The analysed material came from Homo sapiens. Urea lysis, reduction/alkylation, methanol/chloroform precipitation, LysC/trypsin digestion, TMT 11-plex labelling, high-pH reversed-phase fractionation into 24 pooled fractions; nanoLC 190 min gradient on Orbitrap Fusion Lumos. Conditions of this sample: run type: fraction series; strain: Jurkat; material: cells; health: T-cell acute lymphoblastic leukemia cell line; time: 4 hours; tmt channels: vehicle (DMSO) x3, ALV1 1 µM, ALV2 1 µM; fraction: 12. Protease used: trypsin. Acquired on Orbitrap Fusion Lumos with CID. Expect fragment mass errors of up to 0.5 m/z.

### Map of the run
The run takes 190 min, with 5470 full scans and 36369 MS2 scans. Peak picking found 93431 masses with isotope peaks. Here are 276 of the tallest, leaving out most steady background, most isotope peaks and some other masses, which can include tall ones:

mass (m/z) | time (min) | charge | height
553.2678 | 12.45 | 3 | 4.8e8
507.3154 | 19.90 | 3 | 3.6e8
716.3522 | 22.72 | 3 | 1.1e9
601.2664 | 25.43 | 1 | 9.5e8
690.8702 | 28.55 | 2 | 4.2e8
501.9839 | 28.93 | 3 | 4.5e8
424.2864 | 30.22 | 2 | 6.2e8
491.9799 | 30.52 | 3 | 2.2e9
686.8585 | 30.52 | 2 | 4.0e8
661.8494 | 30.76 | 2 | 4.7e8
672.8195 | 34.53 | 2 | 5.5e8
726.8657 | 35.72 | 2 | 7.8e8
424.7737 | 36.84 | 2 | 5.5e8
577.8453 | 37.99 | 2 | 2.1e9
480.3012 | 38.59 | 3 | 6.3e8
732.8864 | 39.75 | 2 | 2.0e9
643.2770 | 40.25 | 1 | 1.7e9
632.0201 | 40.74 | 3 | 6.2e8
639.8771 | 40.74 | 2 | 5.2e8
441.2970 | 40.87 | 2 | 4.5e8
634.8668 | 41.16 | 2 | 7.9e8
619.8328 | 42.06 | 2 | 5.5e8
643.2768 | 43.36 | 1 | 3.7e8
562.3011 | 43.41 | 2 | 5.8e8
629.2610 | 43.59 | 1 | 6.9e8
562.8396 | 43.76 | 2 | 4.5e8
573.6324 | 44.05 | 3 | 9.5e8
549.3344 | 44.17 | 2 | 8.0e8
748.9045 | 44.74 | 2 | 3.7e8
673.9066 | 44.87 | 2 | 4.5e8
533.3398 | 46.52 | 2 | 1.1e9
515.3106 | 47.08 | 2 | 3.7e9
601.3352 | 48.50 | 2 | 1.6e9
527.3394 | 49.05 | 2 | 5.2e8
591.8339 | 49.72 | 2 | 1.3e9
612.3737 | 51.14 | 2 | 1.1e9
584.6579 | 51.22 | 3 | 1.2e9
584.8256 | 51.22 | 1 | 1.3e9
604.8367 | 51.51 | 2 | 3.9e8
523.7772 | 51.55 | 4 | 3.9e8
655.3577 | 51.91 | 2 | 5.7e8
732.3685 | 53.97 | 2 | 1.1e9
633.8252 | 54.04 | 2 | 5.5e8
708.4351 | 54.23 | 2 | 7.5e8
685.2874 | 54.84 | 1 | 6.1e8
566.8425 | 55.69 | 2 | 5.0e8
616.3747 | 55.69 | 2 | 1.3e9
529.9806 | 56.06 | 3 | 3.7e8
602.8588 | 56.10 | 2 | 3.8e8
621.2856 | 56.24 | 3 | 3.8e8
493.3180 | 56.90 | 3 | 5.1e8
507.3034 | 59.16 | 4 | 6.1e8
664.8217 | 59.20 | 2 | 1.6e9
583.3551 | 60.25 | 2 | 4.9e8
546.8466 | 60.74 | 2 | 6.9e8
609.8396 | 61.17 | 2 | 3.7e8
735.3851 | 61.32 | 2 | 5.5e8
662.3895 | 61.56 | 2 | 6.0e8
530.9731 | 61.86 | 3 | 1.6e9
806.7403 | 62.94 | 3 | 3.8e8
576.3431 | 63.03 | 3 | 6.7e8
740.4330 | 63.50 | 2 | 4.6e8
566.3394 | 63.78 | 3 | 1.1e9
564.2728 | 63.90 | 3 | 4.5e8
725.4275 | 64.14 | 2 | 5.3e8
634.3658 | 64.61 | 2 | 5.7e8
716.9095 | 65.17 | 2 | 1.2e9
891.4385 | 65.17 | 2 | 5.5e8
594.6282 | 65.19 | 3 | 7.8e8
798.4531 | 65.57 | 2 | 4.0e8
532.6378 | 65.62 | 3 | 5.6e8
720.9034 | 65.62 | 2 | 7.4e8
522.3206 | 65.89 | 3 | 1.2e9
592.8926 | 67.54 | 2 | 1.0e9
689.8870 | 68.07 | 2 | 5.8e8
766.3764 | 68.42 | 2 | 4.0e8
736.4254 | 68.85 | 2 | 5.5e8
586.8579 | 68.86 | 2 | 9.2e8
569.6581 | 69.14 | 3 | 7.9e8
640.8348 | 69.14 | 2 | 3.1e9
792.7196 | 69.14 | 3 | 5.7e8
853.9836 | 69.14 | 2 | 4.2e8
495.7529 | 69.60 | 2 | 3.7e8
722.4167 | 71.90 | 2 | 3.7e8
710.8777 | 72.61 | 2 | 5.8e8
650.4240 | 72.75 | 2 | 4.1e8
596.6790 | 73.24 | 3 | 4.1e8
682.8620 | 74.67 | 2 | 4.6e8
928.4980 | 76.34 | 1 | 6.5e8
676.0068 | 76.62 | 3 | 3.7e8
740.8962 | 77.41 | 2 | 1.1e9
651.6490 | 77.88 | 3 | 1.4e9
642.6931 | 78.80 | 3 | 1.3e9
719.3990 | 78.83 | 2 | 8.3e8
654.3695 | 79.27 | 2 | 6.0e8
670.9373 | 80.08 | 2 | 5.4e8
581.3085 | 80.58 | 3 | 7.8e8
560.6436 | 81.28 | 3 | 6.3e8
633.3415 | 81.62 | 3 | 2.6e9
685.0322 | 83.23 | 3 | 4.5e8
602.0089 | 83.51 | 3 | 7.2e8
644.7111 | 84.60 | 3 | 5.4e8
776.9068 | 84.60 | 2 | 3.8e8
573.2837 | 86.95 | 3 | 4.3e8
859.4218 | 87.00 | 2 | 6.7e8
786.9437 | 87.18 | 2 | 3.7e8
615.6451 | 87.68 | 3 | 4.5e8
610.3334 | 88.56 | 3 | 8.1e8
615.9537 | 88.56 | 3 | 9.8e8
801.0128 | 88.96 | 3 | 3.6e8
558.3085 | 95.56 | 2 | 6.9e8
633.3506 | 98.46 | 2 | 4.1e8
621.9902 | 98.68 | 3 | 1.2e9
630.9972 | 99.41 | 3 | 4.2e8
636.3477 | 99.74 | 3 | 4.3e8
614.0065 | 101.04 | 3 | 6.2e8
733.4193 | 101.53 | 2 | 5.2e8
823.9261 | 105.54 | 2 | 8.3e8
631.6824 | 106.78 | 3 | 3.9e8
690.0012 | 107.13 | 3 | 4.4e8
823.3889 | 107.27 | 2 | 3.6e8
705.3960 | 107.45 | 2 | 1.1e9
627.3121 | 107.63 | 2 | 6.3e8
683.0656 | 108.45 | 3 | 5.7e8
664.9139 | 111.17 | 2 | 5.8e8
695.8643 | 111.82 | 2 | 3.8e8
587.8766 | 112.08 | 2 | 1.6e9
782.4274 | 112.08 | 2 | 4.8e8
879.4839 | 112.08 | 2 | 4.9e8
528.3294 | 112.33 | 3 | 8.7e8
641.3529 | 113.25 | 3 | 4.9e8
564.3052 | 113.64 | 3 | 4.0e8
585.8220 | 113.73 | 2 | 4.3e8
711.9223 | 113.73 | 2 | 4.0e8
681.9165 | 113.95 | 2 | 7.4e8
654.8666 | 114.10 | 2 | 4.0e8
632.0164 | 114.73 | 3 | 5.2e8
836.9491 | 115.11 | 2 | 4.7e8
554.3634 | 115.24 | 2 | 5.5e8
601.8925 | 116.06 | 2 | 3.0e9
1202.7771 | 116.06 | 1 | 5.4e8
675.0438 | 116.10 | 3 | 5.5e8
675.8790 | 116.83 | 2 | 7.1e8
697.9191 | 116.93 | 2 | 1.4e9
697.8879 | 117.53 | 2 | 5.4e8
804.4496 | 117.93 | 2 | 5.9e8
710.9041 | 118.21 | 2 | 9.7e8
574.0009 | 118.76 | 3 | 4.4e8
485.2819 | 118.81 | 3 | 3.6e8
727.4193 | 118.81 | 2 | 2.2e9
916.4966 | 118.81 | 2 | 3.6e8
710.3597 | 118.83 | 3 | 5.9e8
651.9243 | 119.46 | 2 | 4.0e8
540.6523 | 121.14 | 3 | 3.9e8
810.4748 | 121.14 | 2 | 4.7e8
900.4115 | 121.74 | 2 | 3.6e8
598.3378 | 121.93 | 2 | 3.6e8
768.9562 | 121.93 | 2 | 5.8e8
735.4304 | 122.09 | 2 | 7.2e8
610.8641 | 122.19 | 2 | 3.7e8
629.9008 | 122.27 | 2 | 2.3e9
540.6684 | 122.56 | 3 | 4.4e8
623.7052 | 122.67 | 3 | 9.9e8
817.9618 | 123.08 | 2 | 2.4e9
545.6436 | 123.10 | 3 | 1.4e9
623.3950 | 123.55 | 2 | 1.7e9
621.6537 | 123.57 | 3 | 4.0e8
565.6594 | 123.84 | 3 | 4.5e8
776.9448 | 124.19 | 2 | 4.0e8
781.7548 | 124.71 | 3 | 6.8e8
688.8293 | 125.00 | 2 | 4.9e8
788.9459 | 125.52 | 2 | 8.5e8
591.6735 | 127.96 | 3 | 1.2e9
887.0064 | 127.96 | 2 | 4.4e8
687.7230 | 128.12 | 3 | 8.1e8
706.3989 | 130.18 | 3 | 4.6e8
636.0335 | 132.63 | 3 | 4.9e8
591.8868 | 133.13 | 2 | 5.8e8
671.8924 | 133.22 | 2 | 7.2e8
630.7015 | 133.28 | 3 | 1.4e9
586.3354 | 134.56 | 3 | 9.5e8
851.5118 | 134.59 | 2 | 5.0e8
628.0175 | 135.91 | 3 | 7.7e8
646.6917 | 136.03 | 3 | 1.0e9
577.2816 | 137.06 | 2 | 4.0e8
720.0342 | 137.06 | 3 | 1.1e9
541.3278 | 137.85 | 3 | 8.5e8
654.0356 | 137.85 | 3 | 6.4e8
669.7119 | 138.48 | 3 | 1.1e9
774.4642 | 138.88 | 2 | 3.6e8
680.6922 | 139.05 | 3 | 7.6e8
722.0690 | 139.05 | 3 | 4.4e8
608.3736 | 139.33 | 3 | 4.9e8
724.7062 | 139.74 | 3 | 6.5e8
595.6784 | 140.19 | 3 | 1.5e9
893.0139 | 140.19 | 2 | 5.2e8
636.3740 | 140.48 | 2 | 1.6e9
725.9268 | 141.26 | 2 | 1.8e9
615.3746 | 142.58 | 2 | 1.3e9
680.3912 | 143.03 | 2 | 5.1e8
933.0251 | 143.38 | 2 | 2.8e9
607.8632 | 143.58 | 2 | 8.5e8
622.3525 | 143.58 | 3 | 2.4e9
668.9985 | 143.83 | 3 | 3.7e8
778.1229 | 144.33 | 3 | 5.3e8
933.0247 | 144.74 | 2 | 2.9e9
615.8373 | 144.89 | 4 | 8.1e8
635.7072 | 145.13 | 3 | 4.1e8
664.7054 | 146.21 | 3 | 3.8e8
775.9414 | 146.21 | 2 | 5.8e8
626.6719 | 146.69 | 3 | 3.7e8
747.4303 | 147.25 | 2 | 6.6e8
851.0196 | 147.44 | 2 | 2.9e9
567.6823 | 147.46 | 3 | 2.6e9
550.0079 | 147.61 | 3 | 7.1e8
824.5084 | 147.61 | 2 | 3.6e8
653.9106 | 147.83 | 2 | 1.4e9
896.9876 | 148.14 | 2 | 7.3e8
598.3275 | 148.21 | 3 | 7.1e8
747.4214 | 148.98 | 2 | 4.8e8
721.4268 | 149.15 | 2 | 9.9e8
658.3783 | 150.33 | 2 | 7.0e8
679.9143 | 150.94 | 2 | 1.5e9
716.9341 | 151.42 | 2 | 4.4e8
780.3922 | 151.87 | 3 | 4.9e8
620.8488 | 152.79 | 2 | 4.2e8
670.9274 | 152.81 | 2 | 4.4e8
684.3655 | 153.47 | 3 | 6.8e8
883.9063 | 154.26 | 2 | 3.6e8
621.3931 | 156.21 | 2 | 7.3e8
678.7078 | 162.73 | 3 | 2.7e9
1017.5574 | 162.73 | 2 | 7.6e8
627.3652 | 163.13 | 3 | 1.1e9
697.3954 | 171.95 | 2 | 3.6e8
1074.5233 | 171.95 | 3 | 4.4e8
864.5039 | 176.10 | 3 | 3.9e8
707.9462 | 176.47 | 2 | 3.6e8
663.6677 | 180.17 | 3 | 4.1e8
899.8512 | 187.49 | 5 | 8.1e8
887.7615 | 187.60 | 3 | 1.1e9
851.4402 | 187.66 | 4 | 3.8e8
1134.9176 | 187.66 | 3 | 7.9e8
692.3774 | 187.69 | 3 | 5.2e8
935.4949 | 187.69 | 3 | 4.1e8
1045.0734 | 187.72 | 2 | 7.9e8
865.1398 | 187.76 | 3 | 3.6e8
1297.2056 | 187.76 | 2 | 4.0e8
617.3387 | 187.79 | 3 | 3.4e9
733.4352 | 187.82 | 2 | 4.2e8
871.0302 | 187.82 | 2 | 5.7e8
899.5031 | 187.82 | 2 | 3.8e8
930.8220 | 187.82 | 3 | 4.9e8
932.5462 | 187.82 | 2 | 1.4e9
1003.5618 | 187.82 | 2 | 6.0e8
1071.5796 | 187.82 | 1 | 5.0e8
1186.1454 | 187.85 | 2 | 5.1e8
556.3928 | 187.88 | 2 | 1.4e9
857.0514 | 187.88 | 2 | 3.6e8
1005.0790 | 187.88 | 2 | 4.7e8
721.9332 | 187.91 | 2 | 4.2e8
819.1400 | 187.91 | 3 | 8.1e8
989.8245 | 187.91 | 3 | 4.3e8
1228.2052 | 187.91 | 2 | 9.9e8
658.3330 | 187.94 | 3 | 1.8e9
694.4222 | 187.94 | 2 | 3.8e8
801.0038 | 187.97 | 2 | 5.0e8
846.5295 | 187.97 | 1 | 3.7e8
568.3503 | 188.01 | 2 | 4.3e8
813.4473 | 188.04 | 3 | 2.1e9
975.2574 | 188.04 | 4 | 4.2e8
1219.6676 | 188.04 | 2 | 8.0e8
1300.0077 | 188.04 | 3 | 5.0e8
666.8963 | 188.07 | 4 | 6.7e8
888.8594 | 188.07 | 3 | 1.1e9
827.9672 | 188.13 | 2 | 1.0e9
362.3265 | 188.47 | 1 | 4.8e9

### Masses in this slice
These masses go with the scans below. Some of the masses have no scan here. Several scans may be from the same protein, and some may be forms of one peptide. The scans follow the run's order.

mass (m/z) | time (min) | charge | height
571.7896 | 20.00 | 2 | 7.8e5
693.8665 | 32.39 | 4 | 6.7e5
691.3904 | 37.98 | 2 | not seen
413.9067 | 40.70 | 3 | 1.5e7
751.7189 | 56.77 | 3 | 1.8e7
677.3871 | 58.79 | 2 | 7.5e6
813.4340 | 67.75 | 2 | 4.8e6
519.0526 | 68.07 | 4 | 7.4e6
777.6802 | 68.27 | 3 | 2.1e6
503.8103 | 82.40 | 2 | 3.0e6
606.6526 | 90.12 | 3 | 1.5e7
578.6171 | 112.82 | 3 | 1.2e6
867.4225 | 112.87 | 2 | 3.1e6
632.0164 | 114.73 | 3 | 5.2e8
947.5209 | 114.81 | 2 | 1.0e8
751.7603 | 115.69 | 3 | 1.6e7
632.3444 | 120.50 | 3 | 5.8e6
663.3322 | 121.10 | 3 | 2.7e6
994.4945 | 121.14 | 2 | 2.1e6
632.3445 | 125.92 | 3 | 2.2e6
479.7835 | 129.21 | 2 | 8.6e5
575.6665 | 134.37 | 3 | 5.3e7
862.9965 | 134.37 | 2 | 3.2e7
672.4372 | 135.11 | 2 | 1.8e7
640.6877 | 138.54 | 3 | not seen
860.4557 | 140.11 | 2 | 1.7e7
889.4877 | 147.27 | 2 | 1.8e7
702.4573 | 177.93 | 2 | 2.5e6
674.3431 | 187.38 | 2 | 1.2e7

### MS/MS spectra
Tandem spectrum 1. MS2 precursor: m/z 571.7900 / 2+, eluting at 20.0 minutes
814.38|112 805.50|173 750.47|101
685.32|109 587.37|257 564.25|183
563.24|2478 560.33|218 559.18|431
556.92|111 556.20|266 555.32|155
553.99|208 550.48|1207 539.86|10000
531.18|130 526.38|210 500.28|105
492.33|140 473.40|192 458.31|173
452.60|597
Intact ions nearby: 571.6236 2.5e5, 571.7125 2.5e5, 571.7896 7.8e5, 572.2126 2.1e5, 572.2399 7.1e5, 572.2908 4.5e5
Candidate: (+229.16)-VEEAM(+15.99)YR
Confidence in the match: 0.99
Peaks accounted for:
556.20: y4
587.37: b3

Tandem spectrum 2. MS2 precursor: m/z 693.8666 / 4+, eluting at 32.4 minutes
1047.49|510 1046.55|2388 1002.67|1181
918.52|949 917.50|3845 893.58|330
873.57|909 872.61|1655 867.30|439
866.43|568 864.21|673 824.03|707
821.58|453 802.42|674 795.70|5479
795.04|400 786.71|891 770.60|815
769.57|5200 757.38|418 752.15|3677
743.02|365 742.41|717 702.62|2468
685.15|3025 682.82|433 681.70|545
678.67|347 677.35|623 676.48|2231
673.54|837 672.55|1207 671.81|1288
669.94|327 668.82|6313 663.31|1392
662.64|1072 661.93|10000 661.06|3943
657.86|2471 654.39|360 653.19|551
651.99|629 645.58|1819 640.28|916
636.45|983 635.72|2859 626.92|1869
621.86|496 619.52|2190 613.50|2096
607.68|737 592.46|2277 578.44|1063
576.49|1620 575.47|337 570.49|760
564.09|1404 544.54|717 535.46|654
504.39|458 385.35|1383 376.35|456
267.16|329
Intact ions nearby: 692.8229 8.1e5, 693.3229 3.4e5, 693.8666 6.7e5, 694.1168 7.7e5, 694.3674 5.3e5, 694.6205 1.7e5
Candidate: (+229.16)-AENEEDEHSVNYK(+229.16)PPAQK(+229.16)
Confidence in the match: 0.99
Peaks accounted for:
376.35: y1
385.35: y5++
504.39: y2
544.54: b3
564.09: y6++
575.47: y3
576.49: y11+++
592.46: b8++
619.52: y12+++
626.92: b9-H2O++
635.72: b9++
657.86: y13+++
668.82: b13+++
672.55: y4
676.48: b10-H2O++
685.15: b10++
702.62: y8++
742.41: b11++
752.15: y9++
769.57: y5
770.60: y5 isotope
786.71: y10-H2O++
795.70: y10++
802.42: b5
824.03: b12++
864.21: y11++
917.50: b6
918.52: b6 isotope
1002.67: b13++
1046.55: b7
1047.49: b7 isotope

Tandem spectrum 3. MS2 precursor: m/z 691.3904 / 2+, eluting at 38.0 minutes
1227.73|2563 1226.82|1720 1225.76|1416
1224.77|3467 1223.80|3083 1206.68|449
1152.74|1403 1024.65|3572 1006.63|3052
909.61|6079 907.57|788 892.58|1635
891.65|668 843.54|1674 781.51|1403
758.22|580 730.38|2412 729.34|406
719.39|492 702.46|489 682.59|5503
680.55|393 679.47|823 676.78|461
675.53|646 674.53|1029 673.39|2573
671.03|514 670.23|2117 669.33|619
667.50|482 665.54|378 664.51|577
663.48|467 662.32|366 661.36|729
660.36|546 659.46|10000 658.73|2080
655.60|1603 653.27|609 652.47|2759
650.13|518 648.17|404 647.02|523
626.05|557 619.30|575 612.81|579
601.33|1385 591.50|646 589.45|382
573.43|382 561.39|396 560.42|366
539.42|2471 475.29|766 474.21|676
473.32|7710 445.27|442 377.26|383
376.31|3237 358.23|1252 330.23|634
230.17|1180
Candidate: (+229.16)-QDQELYK(+229.16)
Confidence in the match: 0.99
Peaks accounted for:
330.23: a1
358.23: b1
376.31: y1
377.26: y1 isotope
445.27: a2
473.32: b2
474.21: b2 isotope
539.42: y2
573.43: a3
601.33: b3
652.47: y3
653.27: y3 isotope
682.59: precursor-H2O++
702.46: a4
730.38: b4
781.51: y4
843.54: b5
891.65: y5-H2O
892.58: y5-NH3
909.61: y5
1006.63: b6
1024.65: y6

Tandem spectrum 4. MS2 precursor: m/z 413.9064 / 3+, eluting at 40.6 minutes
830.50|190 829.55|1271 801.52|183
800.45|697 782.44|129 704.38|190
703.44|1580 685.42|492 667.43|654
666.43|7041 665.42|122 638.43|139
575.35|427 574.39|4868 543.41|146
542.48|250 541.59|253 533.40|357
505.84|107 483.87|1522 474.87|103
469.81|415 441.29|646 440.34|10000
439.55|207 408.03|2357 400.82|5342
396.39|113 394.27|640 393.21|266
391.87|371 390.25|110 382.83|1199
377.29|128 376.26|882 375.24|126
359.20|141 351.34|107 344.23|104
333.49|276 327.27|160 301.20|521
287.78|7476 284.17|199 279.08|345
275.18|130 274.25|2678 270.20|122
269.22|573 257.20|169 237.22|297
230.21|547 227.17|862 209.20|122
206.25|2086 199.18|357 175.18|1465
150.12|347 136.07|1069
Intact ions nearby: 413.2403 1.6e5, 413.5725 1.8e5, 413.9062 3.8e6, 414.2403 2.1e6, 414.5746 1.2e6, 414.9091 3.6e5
Candidate: (+229.16)-PLPEYHVR
Confidence in the match: 0.99
Peaks accounted for:
136.07: immonium Y
175.18: y1
206.25: y3++
274.25: y2
287.78: y4++
391.87: y6-H2O++
393.21: y3-H2O
394.27: y3-NH3
400.82: y6++
408.03: precursor-H2O+++
440.34: b2
441.29: b2 isotope
483.87: b6++
533.40: b7++
574.39: y4
575.35: y4 isotope
666.43: b4
667.43: b4 isotope
685.42: y5-H2O
703.44: y5
704.38: y5 isotope
800.45: y6
801.52: y6 isotope
829.55: b5
830.50: b5 isotope

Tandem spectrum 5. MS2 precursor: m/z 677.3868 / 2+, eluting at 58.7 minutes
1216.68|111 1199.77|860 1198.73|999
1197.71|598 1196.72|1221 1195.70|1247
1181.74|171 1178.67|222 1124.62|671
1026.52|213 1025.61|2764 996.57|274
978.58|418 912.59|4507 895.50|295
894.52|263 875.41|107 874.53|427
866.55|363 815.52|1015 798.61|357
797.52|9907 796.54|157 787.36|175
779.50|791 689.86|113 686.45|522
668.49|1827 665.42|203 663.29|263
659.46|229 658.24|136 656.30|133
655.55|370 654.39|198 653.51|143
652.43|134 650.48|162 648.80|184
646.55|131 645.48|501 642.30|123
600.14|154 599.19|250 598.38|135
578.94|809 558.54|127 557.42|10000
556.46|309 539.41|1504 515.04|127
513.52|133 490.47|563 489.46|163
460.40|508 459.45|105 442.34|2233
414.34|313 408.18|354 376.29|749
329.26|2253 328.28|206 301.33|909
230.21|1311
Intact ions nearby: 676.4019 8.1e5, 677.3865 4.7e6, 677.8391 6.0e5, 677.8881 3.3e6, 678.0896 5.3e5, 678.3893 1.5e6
Candidate: (+229.16)-VIN(+0.98)EEYK(+229.16)
Confidence in the match: 0.99
Peaks accounted for:
301.33: a1
329.26: b1
376.29: y1
414.34: a2
442.34: b2
539.41: y2 or b3-H2O
557.42: b3
558.54: b3 isotope
686.45: b4
779.50: y4-H2O
797.52: y4
815.52: b5
894.52: y5-H2O
895.50: y5-NH3
912.59: y5
978.58: b6
1025.61: y6
1026.52: y6 isotope

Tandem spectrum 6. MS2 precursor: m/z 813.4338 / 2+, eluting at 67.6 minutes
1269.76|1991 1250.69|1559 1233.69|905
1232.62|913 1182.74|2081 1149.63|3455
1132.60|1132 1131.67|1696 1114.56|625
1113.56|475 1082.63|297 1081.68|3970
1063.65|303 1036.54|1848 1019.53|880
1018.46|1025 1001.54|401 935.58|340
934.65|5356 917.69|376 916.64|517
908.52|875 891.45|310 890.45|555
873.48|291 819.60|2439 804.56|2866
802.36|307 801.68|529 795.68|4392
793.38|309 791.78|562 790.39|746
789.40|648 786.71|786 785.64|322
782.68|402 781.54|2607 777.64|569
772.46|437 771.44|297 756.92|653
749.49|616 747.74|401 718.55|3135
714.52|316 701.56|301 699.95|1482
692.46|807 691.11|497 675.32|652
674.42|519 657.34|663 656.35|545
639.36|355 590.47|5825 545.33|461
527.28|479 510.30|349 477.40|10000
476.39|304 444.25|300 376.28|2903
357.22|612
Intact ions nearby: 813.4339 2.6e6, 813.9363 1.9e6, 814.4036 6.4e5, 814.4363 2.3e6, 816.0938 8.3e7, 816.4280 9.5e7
Candidate: LNESTFDTQITK(+229.16)
Confidence in the match: 0.99
Peaks accounted for:
357.22: b3
376.28: y1
444.25: b4
477.40: y2
527.28: b5-H2O
545.33: b5
590.47: y3
674.42: b6-H2O
675.32: b6-NH3
692.46: b6
699.95: y10++
701.56: y4-NH3
718.55: y4
756.92: y11++
789.40: b7-H2O
790.39: b7-NH3
801.68: y5-H2O
804.56: precursor-H2O++
819.60: y5
890.45: b8-H2O
908.52: b8
916.64: y6-H2O
917.69: y6-H2O isotope
934.65: y6
935.58: y6 isotope
1018.46: b9-H2O
1036.54: b9
1063.65: y7-H2O
1081.68: y7
1082.63: y7 isotope
1131.67: b10-H2O
1149.63: b10
1182.74: y8
1232.62: b11-H2O
1250.69: b11
1269.76: y9

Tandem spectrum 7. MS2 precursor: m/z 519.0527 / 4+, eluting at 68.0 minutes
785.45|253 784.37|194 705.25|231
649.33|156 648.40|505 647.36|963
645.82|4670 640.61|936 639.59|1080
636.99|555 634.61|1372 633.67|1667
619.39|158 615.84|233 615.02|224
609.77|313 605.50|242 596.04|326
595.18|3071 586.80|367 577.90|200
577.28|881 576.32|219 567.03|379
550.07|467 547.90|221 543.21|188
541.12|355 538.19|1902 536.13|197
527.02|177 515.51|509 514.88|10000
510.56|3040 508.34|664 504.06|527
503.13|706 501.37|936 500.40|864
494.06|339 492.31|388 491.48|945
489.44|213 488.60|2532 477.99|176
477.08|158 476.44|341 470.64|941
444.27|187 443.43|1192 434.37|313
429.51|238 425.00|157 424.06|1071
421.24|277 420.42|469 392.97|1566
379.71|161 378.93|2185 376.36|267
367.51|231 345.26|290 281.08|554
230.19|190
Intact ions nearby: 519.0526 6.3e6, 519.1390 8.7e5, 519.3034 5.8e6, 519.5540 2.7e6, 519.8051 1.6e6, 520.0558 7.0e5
Candidate: (+229.16)-WC(+57.02)AHTNVELK(+229.16)K(+229.16)
Confidence in the match: 0.99
Peaks accounted for:
376.36: y1
392.97: b4++
424.06: y3++
443.43: b5++
488.60: y4++
491.48: b6-H2O++
500.40: b6++
514.88: precursor-H2O++++
538.19: y5++
576.32: b2
595.18: y6++
645.82: y7++
647.36: b3
648.40: b3 isotope

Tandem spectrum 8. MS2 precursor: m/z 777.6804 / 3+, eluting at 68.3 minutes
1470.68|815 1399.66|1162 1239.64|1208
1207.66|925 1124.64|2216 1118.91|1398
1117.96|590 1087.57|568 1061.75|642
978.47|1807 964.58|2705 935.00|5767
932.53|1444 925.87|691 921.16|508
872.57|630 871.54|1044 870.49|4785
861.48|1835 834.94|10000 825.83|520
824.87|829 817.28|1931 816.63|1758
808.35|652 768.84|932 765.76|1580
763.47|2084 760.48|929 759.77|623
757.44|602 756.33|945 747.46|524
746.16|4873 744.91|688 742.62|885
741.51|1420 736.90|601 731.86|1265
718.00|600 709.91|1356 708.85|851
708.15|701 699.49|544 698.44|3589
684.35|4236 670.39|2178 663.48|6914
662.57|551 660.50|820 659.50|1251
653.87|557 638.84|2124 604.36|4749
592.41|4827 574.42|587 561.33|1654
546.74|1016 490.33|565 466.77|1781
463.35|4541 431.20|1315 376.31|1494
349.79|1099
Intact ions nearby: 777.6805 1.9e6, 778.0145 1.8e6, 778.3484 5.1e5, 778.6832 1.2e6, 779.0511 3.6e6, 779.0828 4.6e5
Candidate: (+229.16)-EMAHYAC(+57.02)DC(+57.02)WDAESK(+229.16)
Confidence in the match: 0.99
Peaks accounted for:
349.79: b4++
376.31: y1
431.20: b5++
463.35: y2
466.77: b6++
490.33: b2
546.74: b7++
561.33: b3
574.42: y3-H2O
592.41: y3
604.36: b8++
663.48: y4
670.39: a4
684.35: b9++
698.44: b4
699.49: b4 isotope
760.48: y5-H2O
808.35: y11-H2O++
817.28: y11++
834.94: b11++
861.48: b5
870.49: b12++
925.87: b13-H2O++
932.53: b6
935.00: b13++
964.58: y6
1124.64: y7
1207.66: b8
1239.64: y8
1399.66: y9
1470.68: y10

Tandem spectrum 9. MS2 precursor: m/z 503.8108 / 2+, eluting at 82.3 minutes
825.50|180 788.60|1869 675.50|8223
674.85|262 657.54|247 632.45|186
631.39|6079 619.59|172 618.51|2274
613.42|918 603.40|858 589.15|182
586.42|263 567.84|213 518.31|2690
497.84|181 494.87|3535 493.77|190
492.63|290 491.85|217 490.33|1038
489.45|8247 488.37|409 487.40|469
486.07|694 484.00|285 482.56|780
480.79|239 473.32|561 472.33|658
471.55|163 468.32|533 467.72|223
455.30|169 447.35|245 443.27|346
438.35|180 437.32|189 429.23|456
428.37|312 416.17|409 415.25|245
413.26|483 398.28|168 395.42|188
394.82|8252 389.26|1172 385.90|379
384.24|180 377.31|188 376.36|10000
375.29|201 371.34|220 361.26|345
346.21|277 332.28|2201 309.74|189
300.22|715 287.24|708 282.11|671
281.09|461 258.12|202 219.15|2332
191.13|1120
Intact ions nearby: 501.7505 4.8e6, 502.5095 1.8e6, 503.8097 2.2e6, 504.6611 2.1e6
Candidate: AFLGELK(+229.16)
Confidence in the match: 0.99
Peaks accounted for:
191.13: a2
219.15: b2
332.28: b3
361.26: a4
371.34: b4-H2O
376.36: y1
377.31: y1 isotope
389.26: b4
394.82: y5++
468.32: y6++
472.33: y2-NH3
489.45: y2
490.33: y2 isotope
494.87: precursor-H2O++
518.31: b5
603.40: a6
613.42: b6-H2O
618.51: y3
619.59: y3 isotope
631.39: b6
632.45: b6 isotope
657.54: y4-H2O
675.50: y4
788.60: y5

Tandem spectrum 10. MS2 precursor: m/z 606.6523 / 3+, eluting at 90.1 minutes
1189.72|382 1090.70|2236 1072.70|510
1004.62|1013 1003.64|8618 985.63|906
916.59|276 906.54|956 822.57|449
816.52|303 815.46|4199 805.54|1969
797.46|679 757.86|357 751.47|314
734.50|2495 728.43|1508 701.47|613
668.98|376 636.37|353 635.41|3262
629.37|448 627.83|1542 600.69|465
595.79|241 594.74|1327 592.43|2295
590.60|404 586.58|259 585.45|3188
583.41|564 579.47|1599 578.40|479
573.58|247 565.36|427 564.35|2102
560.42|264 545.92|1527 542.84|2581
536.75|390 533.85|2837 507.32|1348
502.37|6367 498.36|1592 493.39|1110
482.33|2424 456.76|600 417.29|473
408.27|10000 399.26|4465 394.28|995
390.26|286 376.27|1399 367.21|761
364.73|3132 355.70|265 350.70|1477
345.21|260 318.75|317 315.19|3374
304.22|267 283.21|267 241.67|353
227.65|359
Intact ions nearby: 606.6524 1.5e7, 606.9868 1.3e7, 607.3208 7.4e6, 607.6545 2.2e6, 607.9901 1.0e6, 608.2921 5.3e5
Candidate: (+229.16)-DHM(+15.99)VSPTAVAFLER
Confidence in the match: 0.99
Peaks accounted for:
241.67: b2++
304.22: y2
315.19: b3++
345.21: b1
364.73: b4++
394.28: y7-H2O++
399.26: y3-H2O or b5-H2O++
408.27: b5++
417.29: y3
456.76: b6++
482.33: b2
493.39: y9-H2O++
498.36: b7-H2O++
502.37: y9++
507.32: b7++
533.85: b8-H2O++
542.84: b8++
545.92: y10++
564.35: y4
565.36: y4 isotope
583.41: b9-H2O++
592.43: b9++
627.83: b10++
629.37: b3
635.41: y5
636.37: y5 isotope
668.98: y12++
701.47: b11++
728.43: b4
734.50: y6
797.46: b5-H2O
805.54: y7
815.46: b5
816.52: b5 isotope
822.57: b13++
906.54: y8
985.63: y9-H2O
1003.64: y9
1004.62: y9 isotope
1090.70: y10
1189.72: y11

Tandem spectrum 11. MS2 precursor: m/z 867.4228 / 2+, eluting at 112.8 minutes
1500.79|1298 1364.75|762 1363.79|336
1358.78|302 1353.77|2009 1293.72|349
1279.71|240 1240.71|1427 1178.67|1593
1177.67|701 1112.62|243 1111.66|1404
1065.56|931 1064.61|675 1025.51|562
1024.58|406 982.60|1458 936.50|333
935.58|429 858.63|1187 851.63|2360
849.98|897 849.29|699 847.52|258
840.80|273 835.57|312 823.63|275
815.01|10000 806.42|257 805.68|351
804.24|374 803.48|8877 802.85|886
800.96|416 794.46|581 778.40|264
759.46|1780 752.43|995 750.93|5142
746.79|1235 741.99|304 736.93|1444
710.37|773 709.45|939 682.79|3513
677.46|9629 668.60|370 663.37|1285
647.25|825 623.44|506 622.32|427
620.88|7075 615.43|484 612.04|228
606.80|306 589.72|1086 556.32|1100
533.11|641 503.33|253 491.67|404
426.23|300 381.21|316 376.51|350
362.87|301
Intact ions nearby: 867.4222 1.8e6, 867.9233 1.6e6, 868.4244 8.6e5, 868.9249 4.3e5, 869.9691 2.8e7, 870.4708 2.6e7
Candidate: (+229.16)-EQQHVMEELFQS
Confidence in the match: 0.99
Peaks accounted for:
381.21: y3
556.32: b7++
615.43: b3
620.88: b8++
623.44: y5
677.46: b9++
750.93: b10++
752.43: y6 or b4
815.01: b11++
823.63: a5
851.63: b5
858.63: precursor-H2O++
982.60: b6 or y8
1111.66: b7
1112.62: b7 isotope
1240.71: b8
1353.77: b9
1358.78: y11-NH3
1500.79: b10

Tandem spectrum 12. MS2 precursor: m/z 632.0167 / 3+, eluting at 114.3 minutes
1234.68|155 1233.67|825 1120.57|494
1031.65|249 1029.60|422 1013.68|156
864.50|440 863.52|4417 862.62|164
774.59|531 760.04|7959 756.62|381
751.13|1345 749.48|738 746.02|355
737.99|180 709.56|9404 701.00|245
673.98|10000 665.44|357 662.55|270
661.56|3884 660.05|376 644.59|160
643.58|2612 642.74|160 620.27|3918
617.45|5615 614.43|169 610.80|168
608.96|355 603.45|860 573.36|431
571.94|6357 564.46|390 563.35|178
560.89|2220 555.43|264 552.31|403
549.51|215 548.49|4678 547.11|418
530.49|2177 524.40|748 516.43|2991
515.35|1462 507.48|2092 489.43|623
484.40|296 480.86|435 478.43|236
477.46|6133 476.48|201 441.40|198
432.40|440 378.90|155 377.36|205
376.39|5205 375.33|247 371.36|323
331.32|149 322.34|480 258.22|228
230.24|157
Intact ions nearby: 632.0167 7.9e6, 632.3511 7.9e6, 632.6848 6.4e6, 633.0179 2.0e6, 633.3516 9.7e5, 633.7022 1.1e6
Candidate: (+229.16)-YMPQNPC(+57.02)IIATK(+229.16)
Confidence in the match: 0.99
Peaks accounted for:
376.39: y1
377.36: y1 isotope
477.46: y2
478.43: y2 isotope
480.86: b6++
507.48: y7-H2O++
516.43: y7++
524.40: b2
530.49: y3-H2O
548.49: y3
549.51: y3 isotope
560.89: b7++
564.46: y8-H2O++
573.36: y8++
603.45: b3-H2O
617.45: b8++
643.58: y4-H2O
644.59: y4-H2O isotope
661.56: y4
662.55: y4 isotope
673.98: b9++
709.56: b10++
749.48: b4
751.13: b11-H2O++
756.62: y5-H2O
760.04: b11++
774.59: y5
863.52: b5
864.50: b5 isotope
1031.65: y7
1120.57: b7
1233.67: b8
1234.68: b8 isotope

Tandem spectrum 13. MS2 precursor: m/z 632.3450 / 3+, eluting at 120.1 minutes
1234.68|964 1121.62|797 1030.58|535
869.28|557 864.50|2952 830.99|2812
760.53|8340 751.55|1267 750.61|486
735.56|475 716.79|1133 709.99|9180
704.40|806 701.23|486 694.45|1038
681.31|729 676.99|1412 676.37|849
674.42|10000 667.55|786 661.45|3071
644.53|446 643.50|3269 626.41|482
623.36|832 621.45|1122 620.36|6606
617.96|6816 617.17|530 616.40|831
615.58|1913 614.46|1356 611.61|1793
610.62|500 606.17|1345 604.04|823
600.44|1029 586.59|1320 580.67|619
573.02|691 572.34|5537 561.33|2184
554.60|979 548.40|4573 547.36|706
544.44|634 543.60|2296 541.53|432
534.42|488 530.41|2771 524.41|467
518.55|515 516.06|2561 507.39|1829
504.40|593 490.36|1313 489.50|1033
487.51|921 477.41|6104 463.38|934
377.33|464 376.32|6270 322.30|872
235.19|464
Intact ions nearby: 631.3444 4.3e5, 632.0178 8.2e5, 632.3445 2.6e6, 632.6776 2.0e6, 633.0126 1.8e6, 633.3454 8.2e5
Relative to scan 12, the neutral mass is about 0.98 Da heavier. Recurring here: scan 12's b7++, b9++, b10++, b11++, y1, y2, y3 and y4.
Candidate: (+229.16)-YMPQ(+0.98)NPC(+57.02)IIATK(+229.16)
Confidence in the match: 0.55
Close rivals: (+229.16)-YMPQN(+0.98)PC(+57.02)IIATK(+229.16) (prob. 0.40)
The fragments leave the site open.
Peaks accounted for (top candidate):
376.32: y1
377.33: y1 isotope
477.41: y2
524.41: b2
530.41: y3-H2O
548.40: y3
561.33: b7++
617.96: b8++
626.41: precursor-H2O+++
643.50: y4-H2O
661.45: y4
674.42: b9++
709.99: b10++
751.55: b11-H2O++
760.53: b11++
864.50: b5
1121.62: b7
1234.68: b8

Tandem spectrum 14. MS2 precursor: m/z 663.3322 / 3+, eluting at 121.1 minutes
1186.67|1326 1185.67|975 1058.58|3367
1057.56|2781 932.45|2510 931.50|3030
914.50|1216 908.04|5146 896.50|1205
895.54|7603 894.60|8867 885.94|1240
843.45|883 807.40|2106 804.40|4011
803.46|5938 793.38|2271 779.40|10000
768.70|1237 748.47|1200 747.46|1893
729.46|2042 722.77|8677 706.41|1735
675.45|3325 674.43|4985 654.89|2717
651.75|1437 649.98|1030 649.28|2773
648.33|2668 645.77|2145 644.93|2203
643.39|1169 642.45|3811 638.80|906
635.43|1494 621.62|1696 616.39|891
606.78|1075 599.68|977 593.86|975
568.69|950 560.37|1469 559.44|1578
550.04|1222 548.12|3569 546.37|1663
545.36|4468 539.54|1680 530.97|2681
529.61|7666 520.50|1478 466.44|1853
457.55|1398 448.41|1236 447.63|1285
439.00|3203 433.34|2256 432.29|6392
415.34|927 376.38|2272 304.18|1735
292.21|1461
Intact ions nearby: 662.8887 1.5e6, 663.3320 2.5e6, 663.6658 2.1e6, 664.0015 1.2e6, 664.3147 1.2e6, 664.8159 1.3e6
Candidate: (+229.16)-ESLTSFYQEEIQER
Confidence in the match: 0.99
Peaks accounted for:
304.18: y2
432.29: y3
433.34: y3 isotope
466.44: y7++
520.50: b7-H2O++
529.61: b7++
545.36: y4
546.37: y4 isotope
548.12: y8++
559.44: b3
621.62: y9++
642.45: b4-H2O
643.39: b4-H2O isotope
674.43: y5
722.77: b10++
729.46: b5-H2O
747.46: b5
748.47: b5 isotope
803.46: y6
894.60: b6
914.50: y7-NH3
931.50: y7
1057.56: b7
1185.67: b8

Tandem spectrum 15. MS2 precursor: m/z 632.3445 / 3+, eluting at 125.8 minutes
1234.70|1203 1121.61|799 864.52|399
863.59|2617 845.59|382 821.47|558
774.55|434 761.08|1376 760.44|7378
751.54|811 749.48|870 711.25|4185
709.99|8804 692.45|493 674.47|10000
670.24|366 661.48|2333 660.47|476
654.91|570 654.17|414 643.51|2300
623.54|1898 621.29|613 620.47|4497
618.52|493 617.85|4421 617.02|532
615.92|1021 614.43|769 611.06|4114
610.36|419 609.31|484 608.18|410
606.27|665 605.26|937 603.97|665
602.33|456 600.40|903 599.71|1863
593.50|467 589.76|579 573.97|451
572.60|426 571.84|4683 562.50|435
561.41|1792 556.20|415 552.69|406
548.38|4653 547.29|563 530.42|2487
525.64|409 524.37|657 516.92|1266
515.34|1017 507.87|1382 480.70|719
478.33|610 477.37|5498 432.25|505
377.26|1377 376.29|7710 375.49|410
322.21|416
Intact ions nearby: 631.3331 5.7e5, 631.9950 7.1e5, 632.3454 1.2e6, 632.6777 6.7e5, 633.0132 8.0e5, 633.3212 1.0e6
Candidate: no peptide assigned

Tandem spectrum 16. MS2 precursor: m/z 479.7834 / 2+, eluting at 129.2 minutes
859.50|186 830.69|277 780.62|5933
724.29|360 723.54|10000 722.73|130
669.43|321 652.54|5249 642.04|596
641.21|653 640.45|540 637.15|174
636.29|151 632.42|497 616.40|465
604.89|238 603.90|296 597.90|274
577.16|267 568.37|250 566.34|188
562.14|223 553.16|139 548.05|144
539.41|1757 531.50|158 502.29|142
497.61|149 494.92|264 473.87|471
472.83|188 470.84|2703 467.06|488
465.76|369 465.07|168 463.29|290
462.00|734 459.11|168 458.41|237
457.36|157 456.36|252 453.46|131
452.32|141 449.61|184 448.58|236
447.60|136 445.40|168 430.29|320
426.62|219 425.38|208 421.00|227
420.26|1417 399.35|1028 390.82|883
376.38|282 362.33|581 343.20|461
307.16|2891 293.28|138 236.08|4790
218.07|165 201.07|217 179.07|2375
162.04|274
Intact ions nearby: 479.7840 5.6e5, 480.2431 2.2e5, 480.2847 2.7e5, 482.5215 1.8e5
Candidate: (+229.16)-LPVLAGC(+57.02)
Confidence in the match: 0.98
Peaks accounted for:
179.07: y1
236.08: y2
307.16: y3
343.20: b1
420.26: y4
470.84: precursor-H2O++
539.41: b3
616.40: y6
652.54: b4
723.54: b5
780.62: b6

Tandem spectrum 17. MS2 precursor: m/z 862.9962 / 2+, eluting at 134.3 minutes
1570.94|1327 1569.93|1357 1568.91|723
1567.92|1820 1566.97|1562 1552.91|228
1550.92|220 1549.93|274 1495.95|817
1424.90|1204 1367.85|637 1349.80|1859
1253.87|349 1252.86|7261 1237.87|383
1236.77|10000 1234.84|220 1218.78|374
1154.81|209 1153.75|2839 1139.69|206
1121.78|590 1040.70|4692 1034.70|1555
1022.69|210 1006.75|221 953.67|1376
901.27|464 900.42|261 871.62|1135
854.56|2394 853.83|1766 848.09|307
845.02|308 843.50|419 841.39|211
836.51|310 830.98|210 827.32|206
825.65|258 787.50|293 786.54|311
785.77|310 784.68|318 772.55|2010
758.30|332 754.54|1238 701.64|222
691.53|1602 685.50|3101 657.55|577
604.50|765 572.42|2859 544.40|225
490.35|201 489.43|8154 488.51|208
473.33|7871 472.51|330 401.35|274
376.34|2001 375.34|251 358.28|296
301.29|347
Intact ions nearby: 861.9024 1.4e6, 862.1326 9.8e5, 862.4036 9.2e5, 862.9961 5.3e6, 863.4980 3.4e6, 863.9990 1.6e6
Candidate: (+229.16)-AGDVISVYSDIK(+229.16)
Confidence in the match: 0.99
Peaks accounted for:
301.29: b1
358.28: b2
376.34: y1
472.51: y2-NH3
473.33: b3
489.43: y2
490.35: y2 isotope
544.40: a4
572.42: b4
604.50: y3
657.55: a5
685.50: b5
691.53: y4
754.54: b6-H2O
772.55: b6
836.51: y5-H2O
854.56: y5
871.62: b7
953.67: y6
1006.75: a8
1022.69: y7-H2O
1034.70: b8
1040.70: y7
1121.78: b9
1153.75: y8
1154.81: y8 isotope
1218.78: b10-H2O
1234.84: y9-H2O
1236.77: b10
1237.87: b10 isotope
1252.86: y9
1253.87: y9 isotope
1349.80: b11
1367.85: y10
1424.90: y11

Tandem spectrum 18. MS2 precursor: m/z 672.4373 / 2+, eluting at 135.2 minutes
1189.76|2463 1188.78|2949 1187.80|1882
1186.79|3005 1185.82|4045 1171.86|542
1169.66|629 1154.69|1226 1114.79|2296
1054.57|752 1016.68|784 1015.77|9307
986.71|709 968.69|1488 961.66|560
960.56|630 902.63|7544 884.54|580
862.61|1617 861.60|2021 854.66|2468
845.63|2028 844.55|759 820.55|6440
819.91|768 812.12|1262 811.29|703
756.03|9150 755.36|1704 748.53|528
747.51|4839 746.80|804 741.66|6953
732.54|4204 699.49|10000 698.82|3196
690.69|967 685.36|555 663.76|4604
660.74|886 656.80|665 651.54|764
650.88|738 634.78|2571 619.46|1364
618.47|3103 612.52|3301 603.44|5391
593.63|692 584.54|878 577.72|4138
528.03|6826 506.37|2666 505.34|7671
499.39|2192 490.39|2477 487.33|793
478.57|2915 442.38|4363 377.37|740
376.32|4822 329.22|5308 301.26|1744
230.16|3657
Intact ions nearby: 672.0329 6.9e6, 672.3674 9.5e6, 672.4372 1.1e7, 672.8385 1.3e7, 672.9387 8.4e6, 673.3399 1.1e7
Candidate: (+229.16)-VLGLELNK(+229.16)
Confidence in the match: 0.99
Peaks accounted for:
301.26: a1
329.22: b1
376.32: y1
377.37: y1 isotope
442.38: b2
490.39: y2
499.39: b3
584.54: a4
603.44: y3
612.52: b4
663.76: precursor-H2O++
732.54: y4
741.66: b5
845.63: y5
854.66: b6
884.54: y6-H2O
902.63: y6
968.69: b7
1015.77: y7
1016.68: y7 isotope

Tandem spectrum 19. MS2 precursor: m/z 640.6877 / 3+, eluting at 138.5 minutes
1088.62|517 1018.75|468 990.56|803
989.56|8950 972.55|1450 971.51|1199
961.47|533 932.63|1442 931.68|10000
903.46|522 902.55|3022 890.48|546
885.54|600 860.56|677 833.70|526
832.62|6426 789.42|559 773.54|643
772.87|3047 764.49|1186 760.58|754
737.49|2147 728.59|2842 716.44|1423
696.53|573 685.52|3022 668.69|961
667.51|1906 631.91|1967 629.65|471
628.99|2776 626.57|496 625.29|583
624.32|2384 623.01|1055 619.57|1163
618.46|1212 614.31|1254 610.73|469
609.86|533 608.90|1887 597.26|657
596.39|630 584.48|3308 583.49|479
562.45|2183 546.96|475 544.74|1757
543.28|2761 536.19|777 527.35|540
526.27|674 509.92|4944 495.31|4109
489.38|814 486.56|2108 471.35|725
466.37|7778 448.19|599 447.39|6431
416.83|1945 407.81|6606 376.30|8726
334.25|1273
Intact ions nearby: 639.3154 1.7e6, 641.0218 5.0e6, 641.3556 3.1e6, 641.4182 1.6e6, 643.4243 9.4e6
Candidate: (+229.16)-GLAITFVSDEND(-18.01)AK(+229.16)
Confidence in the match: 0.55
Close rivals: (+229.16)-GLAITFVSD(-18.01)ENDAK(+229.16) (prob. 0.20); (+229.16)-GLAITFVSDE(-18.01)NDAK(+229.16) (prob. 0.10)
The fragments leave the site open.
Peaks accounted for (top candidate):
376.30: y1
416.83: b6++
447.39: y2
448.19: y2 isotope
466.37: b7++
471.35: b3
495.31: y7++
509.92: b8++
544.74: y8++
584.48: b4
618.46: y9++
623.01: b10-H2O++
631.91: b10++
667.51: b5-H2O
668.69: b5-H2O isotope
685.52: b5
716.44: y11-H2O++
728.59: b12-H2O++
737.49: b12++
772.87: b13++
832.62: b6
833.70: b6 isotope
885.54: y6-NH3
902.55: y6
903.46: y6 isotope
931.68: b7
932.63: b7 isotope
971.51: y7-H2O
972.55: y7-NH3
989.56: y7
990.56: y7 isotope
1018.75: b8
1088.62: y8

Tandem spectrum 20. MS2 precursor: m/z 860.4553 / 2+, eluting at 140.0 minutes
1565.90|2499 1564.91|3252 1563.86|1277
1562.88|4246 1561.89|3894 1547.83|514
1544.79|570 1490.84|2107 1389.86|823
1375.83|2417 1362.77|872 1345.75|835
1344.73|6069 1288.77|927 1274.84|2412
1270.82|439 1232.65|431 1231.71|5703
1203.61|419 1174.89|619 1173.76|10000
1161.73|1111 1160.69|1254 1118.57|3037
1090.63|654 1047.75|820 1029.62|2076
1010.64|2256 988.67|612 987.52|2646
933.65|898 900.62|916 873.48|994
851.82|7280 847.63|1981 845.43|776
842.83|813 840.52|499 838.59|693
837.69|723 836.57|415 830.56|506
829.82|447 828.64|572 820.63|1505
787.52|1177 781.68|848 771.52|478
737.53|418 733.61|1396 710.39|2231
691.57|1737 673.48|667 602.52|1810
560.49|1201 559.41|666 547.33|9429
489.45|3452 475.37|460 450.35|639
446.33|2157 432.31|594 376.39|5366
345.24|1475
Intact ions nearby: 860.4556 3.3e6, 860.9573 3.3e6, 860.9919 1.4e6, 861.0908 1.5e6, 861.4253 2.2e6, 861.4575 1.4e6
Candidate: (+229.16)-DSDYYNMLLK(+229.16)
Confidence in the match: 0.99
Peaks accounted for:
345.24: b1
376.39: y1
432.31: b2
489.45: y2
547.33: b3
602.52: y3
710.39: b4
733.61: y4
830.56: y5-NH3
845.43: a5
847.63: y5
851.82: precursor-H2O++
873.48: b5
987.52: b6
988.67: b6 isotope
1010.64: y6
1090.63: a7
1118.57: b7
1173.76: y7
1174.89: y7 isotope
1203.61: a8
1231.71: b8
1232.65: b8 isotope
1270.82: y8-H2O
1288.77: y8
1344.73: b9
1345.75: b9 isotope
1375.83: y9

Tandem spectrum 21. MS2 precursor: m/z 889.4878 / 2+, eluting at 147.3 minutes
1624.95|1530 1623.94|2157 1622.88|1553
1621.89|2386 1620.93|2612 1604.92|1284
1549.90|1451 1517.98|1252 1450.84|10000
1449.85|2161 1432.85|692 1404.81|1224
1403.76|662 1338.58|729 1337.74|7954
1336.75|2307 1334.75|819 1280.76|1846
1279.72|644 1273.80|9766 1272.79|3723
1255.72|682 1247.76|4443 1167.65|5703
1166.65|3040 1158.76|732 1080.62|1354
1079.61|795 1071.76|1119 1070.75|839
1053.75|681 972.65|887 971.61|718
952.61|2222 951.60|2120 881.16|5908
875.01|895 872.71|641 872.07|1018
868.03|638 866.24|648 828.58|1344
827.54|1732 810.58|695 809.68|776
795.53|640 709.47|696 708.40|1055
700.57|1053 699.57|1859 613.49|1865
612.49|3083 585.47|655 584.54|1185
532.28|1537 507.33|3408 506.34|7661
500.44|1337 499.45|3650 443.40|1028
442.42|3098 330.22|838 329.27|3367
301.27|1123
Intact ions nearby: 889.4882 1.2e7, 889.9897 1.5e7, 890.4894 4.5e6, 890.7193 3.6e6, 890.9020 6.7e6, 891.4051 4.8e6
Candidate: (+229.16)-VLGLSQGSVSDMLSR
Confidence in the match: 0.99
Peaks accounted for:
301.27: a1
329.27: b1
442.42: b2
443.40: b2 isotope
499.45: b3
500.44: b3 isotope
506.34: y4
507.33: y4 isotope
584.54: a4
612.49: b4
699.57: b5
700.57: b5 isotope
708.40: y6
809.68: b6-H2O
827.54: b6
951.60: y9
971.61: b8
1053.75: b9-NH3
1070.75: b9
1079.61: y10
1166.65: y11
1255.72: b11-NH3
1272.79: b11
1279.72: y12
1336.75: y13
1403.76: b12
1432.85: y14-NH3
1449.85: y14

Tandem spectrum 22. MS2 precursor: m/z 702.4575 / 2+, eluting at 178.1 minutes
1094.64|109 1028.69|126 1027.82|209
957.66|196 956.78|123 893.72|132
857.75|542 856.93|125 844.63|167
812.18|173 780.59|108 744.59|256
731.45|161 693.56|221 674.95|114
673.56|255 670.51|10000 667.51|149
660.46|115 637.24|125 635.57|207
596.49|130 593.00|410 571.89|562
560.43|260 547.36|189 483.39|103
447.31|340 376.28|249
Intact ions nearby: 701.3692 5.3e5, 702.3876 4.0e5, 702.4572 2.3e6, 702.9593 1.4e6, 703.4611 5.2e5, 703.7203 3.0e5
Candidate: (+229.16)-M(+15.99)AVLALLAK(+229.16)
Confidence in the match: 0.99
Peaks accounted for:
376.28: y1
447.31: y2
560.43: y3
660.46: b4
673.56: y4
693.56: precursor-H2O++
731.45: b5
744.59: y5
857.75: y6
957.66: b7
1027.82: y8

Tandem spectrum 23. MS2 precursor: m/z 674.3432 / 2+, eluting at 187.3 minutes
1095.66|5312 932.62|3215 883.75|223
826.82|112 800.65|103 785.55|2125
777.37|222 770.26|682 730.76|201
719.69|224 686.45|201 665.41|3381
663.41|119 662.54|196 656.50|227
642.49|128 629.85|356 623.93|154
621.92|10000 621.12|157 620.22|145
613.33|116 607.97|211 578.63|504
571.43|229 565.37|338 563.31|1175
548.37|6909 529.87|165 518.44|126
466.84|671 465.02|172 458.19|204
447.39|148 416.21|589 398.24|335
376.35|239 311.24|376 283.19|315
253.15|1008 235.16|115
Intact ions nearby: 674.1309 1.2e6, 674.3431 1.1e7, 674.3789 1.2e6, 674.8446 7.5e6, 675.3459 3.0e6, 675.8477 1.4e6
Candidate: (+229.16)-NNIDVFYFS
Confidence in the match: 0.99
Peaks accounted for:
253.15: y2
398.24: y3-H2O
416.21: y3
458.19: b2
563.31: y4
571.43: b3
665.41: precursor-H2O++
686.45: b4
777.37: y6
785.55: b5
932.62: b6
1095.66: b7

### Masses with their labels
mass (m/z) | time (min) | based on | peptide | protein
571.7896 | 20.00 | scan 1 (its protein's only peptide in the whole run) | (+229.16)-VEEAM(+15.99)YR | QTRT1 (rests on one peptide)
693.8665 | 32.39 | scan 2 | (+229.16)-AENEEDEHSVNYK(+229.16)PPAQK(+229.16) | ARHGDIA
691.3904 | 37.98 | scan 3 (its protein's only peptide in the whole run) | (+229.16)-QDQELYK(+229.16) | MMS22L (rests on one peptide)
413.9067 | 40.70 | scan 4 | (+229.16)-PLPEYHVR | PRKDC
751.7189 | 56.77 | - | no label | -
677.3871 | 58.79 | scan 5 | (+229.16)-VIN(+0.98)EEYK(+229.16) | RBBP4 (or a close relative)
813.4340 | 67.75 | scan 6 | LNESTFDTQITK(+229.16) | PRKDC
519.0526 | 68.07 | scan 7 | (+229.16)-WC(+57.02)AHTNVELK(+229.16)K(+229.16) | PRKDC
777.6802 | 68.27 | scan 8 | (+229.16)-EMAHYAC(+57.02)DC(+57.02)WDAESK(+229.16) | GARS1
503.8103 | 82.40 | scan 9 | AFLGELK(+229.16) | PRKDC
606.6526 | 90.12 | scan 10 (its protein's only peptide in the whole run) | (+229.16)-DHM(+15.99)VSPTAVAFLER | STX10 (rests on one peptide)
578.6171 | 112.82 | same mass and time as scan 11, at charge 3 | (+229.16)-EQQHVMEELFQS | PRKDC
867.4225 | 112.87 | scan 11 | (+229.16)-EQQHVMEELFQS | PRKDC
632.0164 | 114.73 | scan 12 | (+229.16)-YMPQNPC(+57.02)IIATK(+229.16) | RBBP4
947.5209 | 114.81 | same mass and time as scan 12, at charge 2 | (+229.16)-YMPQNPC(+57.02)IIATK(+229.16) | RBBP4
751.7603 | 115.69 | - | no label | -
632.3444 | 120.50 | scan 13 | (+229.16)-YMPQ(+0.98)NPC(+57.02)IIATK(+229.16) (site uncertain) | RBBP4
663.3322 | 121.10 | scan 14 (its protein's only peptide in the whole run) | (+229.16)-ESLTSFYQEEIQER | KIF20A (rests on one peptide)
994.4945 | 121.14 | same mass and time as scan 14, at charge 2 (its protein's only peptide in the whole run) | (+229.16)-ESLTSFYQEEIQER | KIF20A (rests on one peptide)
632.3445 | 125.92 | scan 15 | no label | -
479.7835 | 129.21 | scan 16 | (+229.16)-LPVLAGC(+57.02) | PRKDC
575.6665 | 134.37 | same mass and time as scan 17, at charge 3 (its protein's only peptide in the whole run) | (+229.16)-AGDVISVYSDIK(+229.16) | NSUN6 (rests on one peptide)
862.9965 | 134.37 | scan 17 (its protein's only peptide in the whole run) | (+229.16)-AGDVISVYSDIK(+229.16) | NSUN6 (rests on one peptide)
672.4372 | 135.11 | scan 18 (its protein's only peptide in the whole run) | (+229.16)-VLGLELNK(+229.16) | ERCC8 (rests on one peptide)
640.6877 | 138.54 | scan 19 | (+229.16)-GLAITFVSDEND(-18.01)AK(+229.16) (site uncertain) | DDX39A (or a close relative)
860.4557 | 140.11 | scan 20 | (+229.16)-DSDYYNMLLK(+229.16) | AP2B1
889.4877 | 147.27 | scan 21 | (+229.16)-VLGLSQGSVSDMLSR | CUX1 (or a close relative)
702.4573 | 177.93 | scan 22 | (+229.16)-M(+15.99)AVLALLAK(+229.16) | PRKDC
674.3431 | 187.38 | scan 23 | (+229.16)-NNIDVFYFS | AP2B1 (or a close relative)

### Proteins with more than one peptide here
- Scans 4, 6, 7, 9, 11, 16 and 22: 7 peptides of DNA-dependent protein kinase catalytic subunit (PRKDC, P78527). These scans cover residues 199-205, 217-223, 300-310, 1643-1651, 1769-1780, 1858-1869 and 3711-3718 of its 4128 residues.
- Scans 5, 12 and 13: 2 peptides of Histone-binding protein RBBP4 (RBBP4, Q09028). These scans cover residues 16-22 and 132-143 of its 425 residues. 1 of the peptides could also come from a close relative.
- Scans 20 and 23: 2 peptides of AP-2 complex subunit beta (AP2B1, P63010). These scans cover residues 273-282 and 809-817 of its 937 residues. 1 of the peptides could also come from a close relative.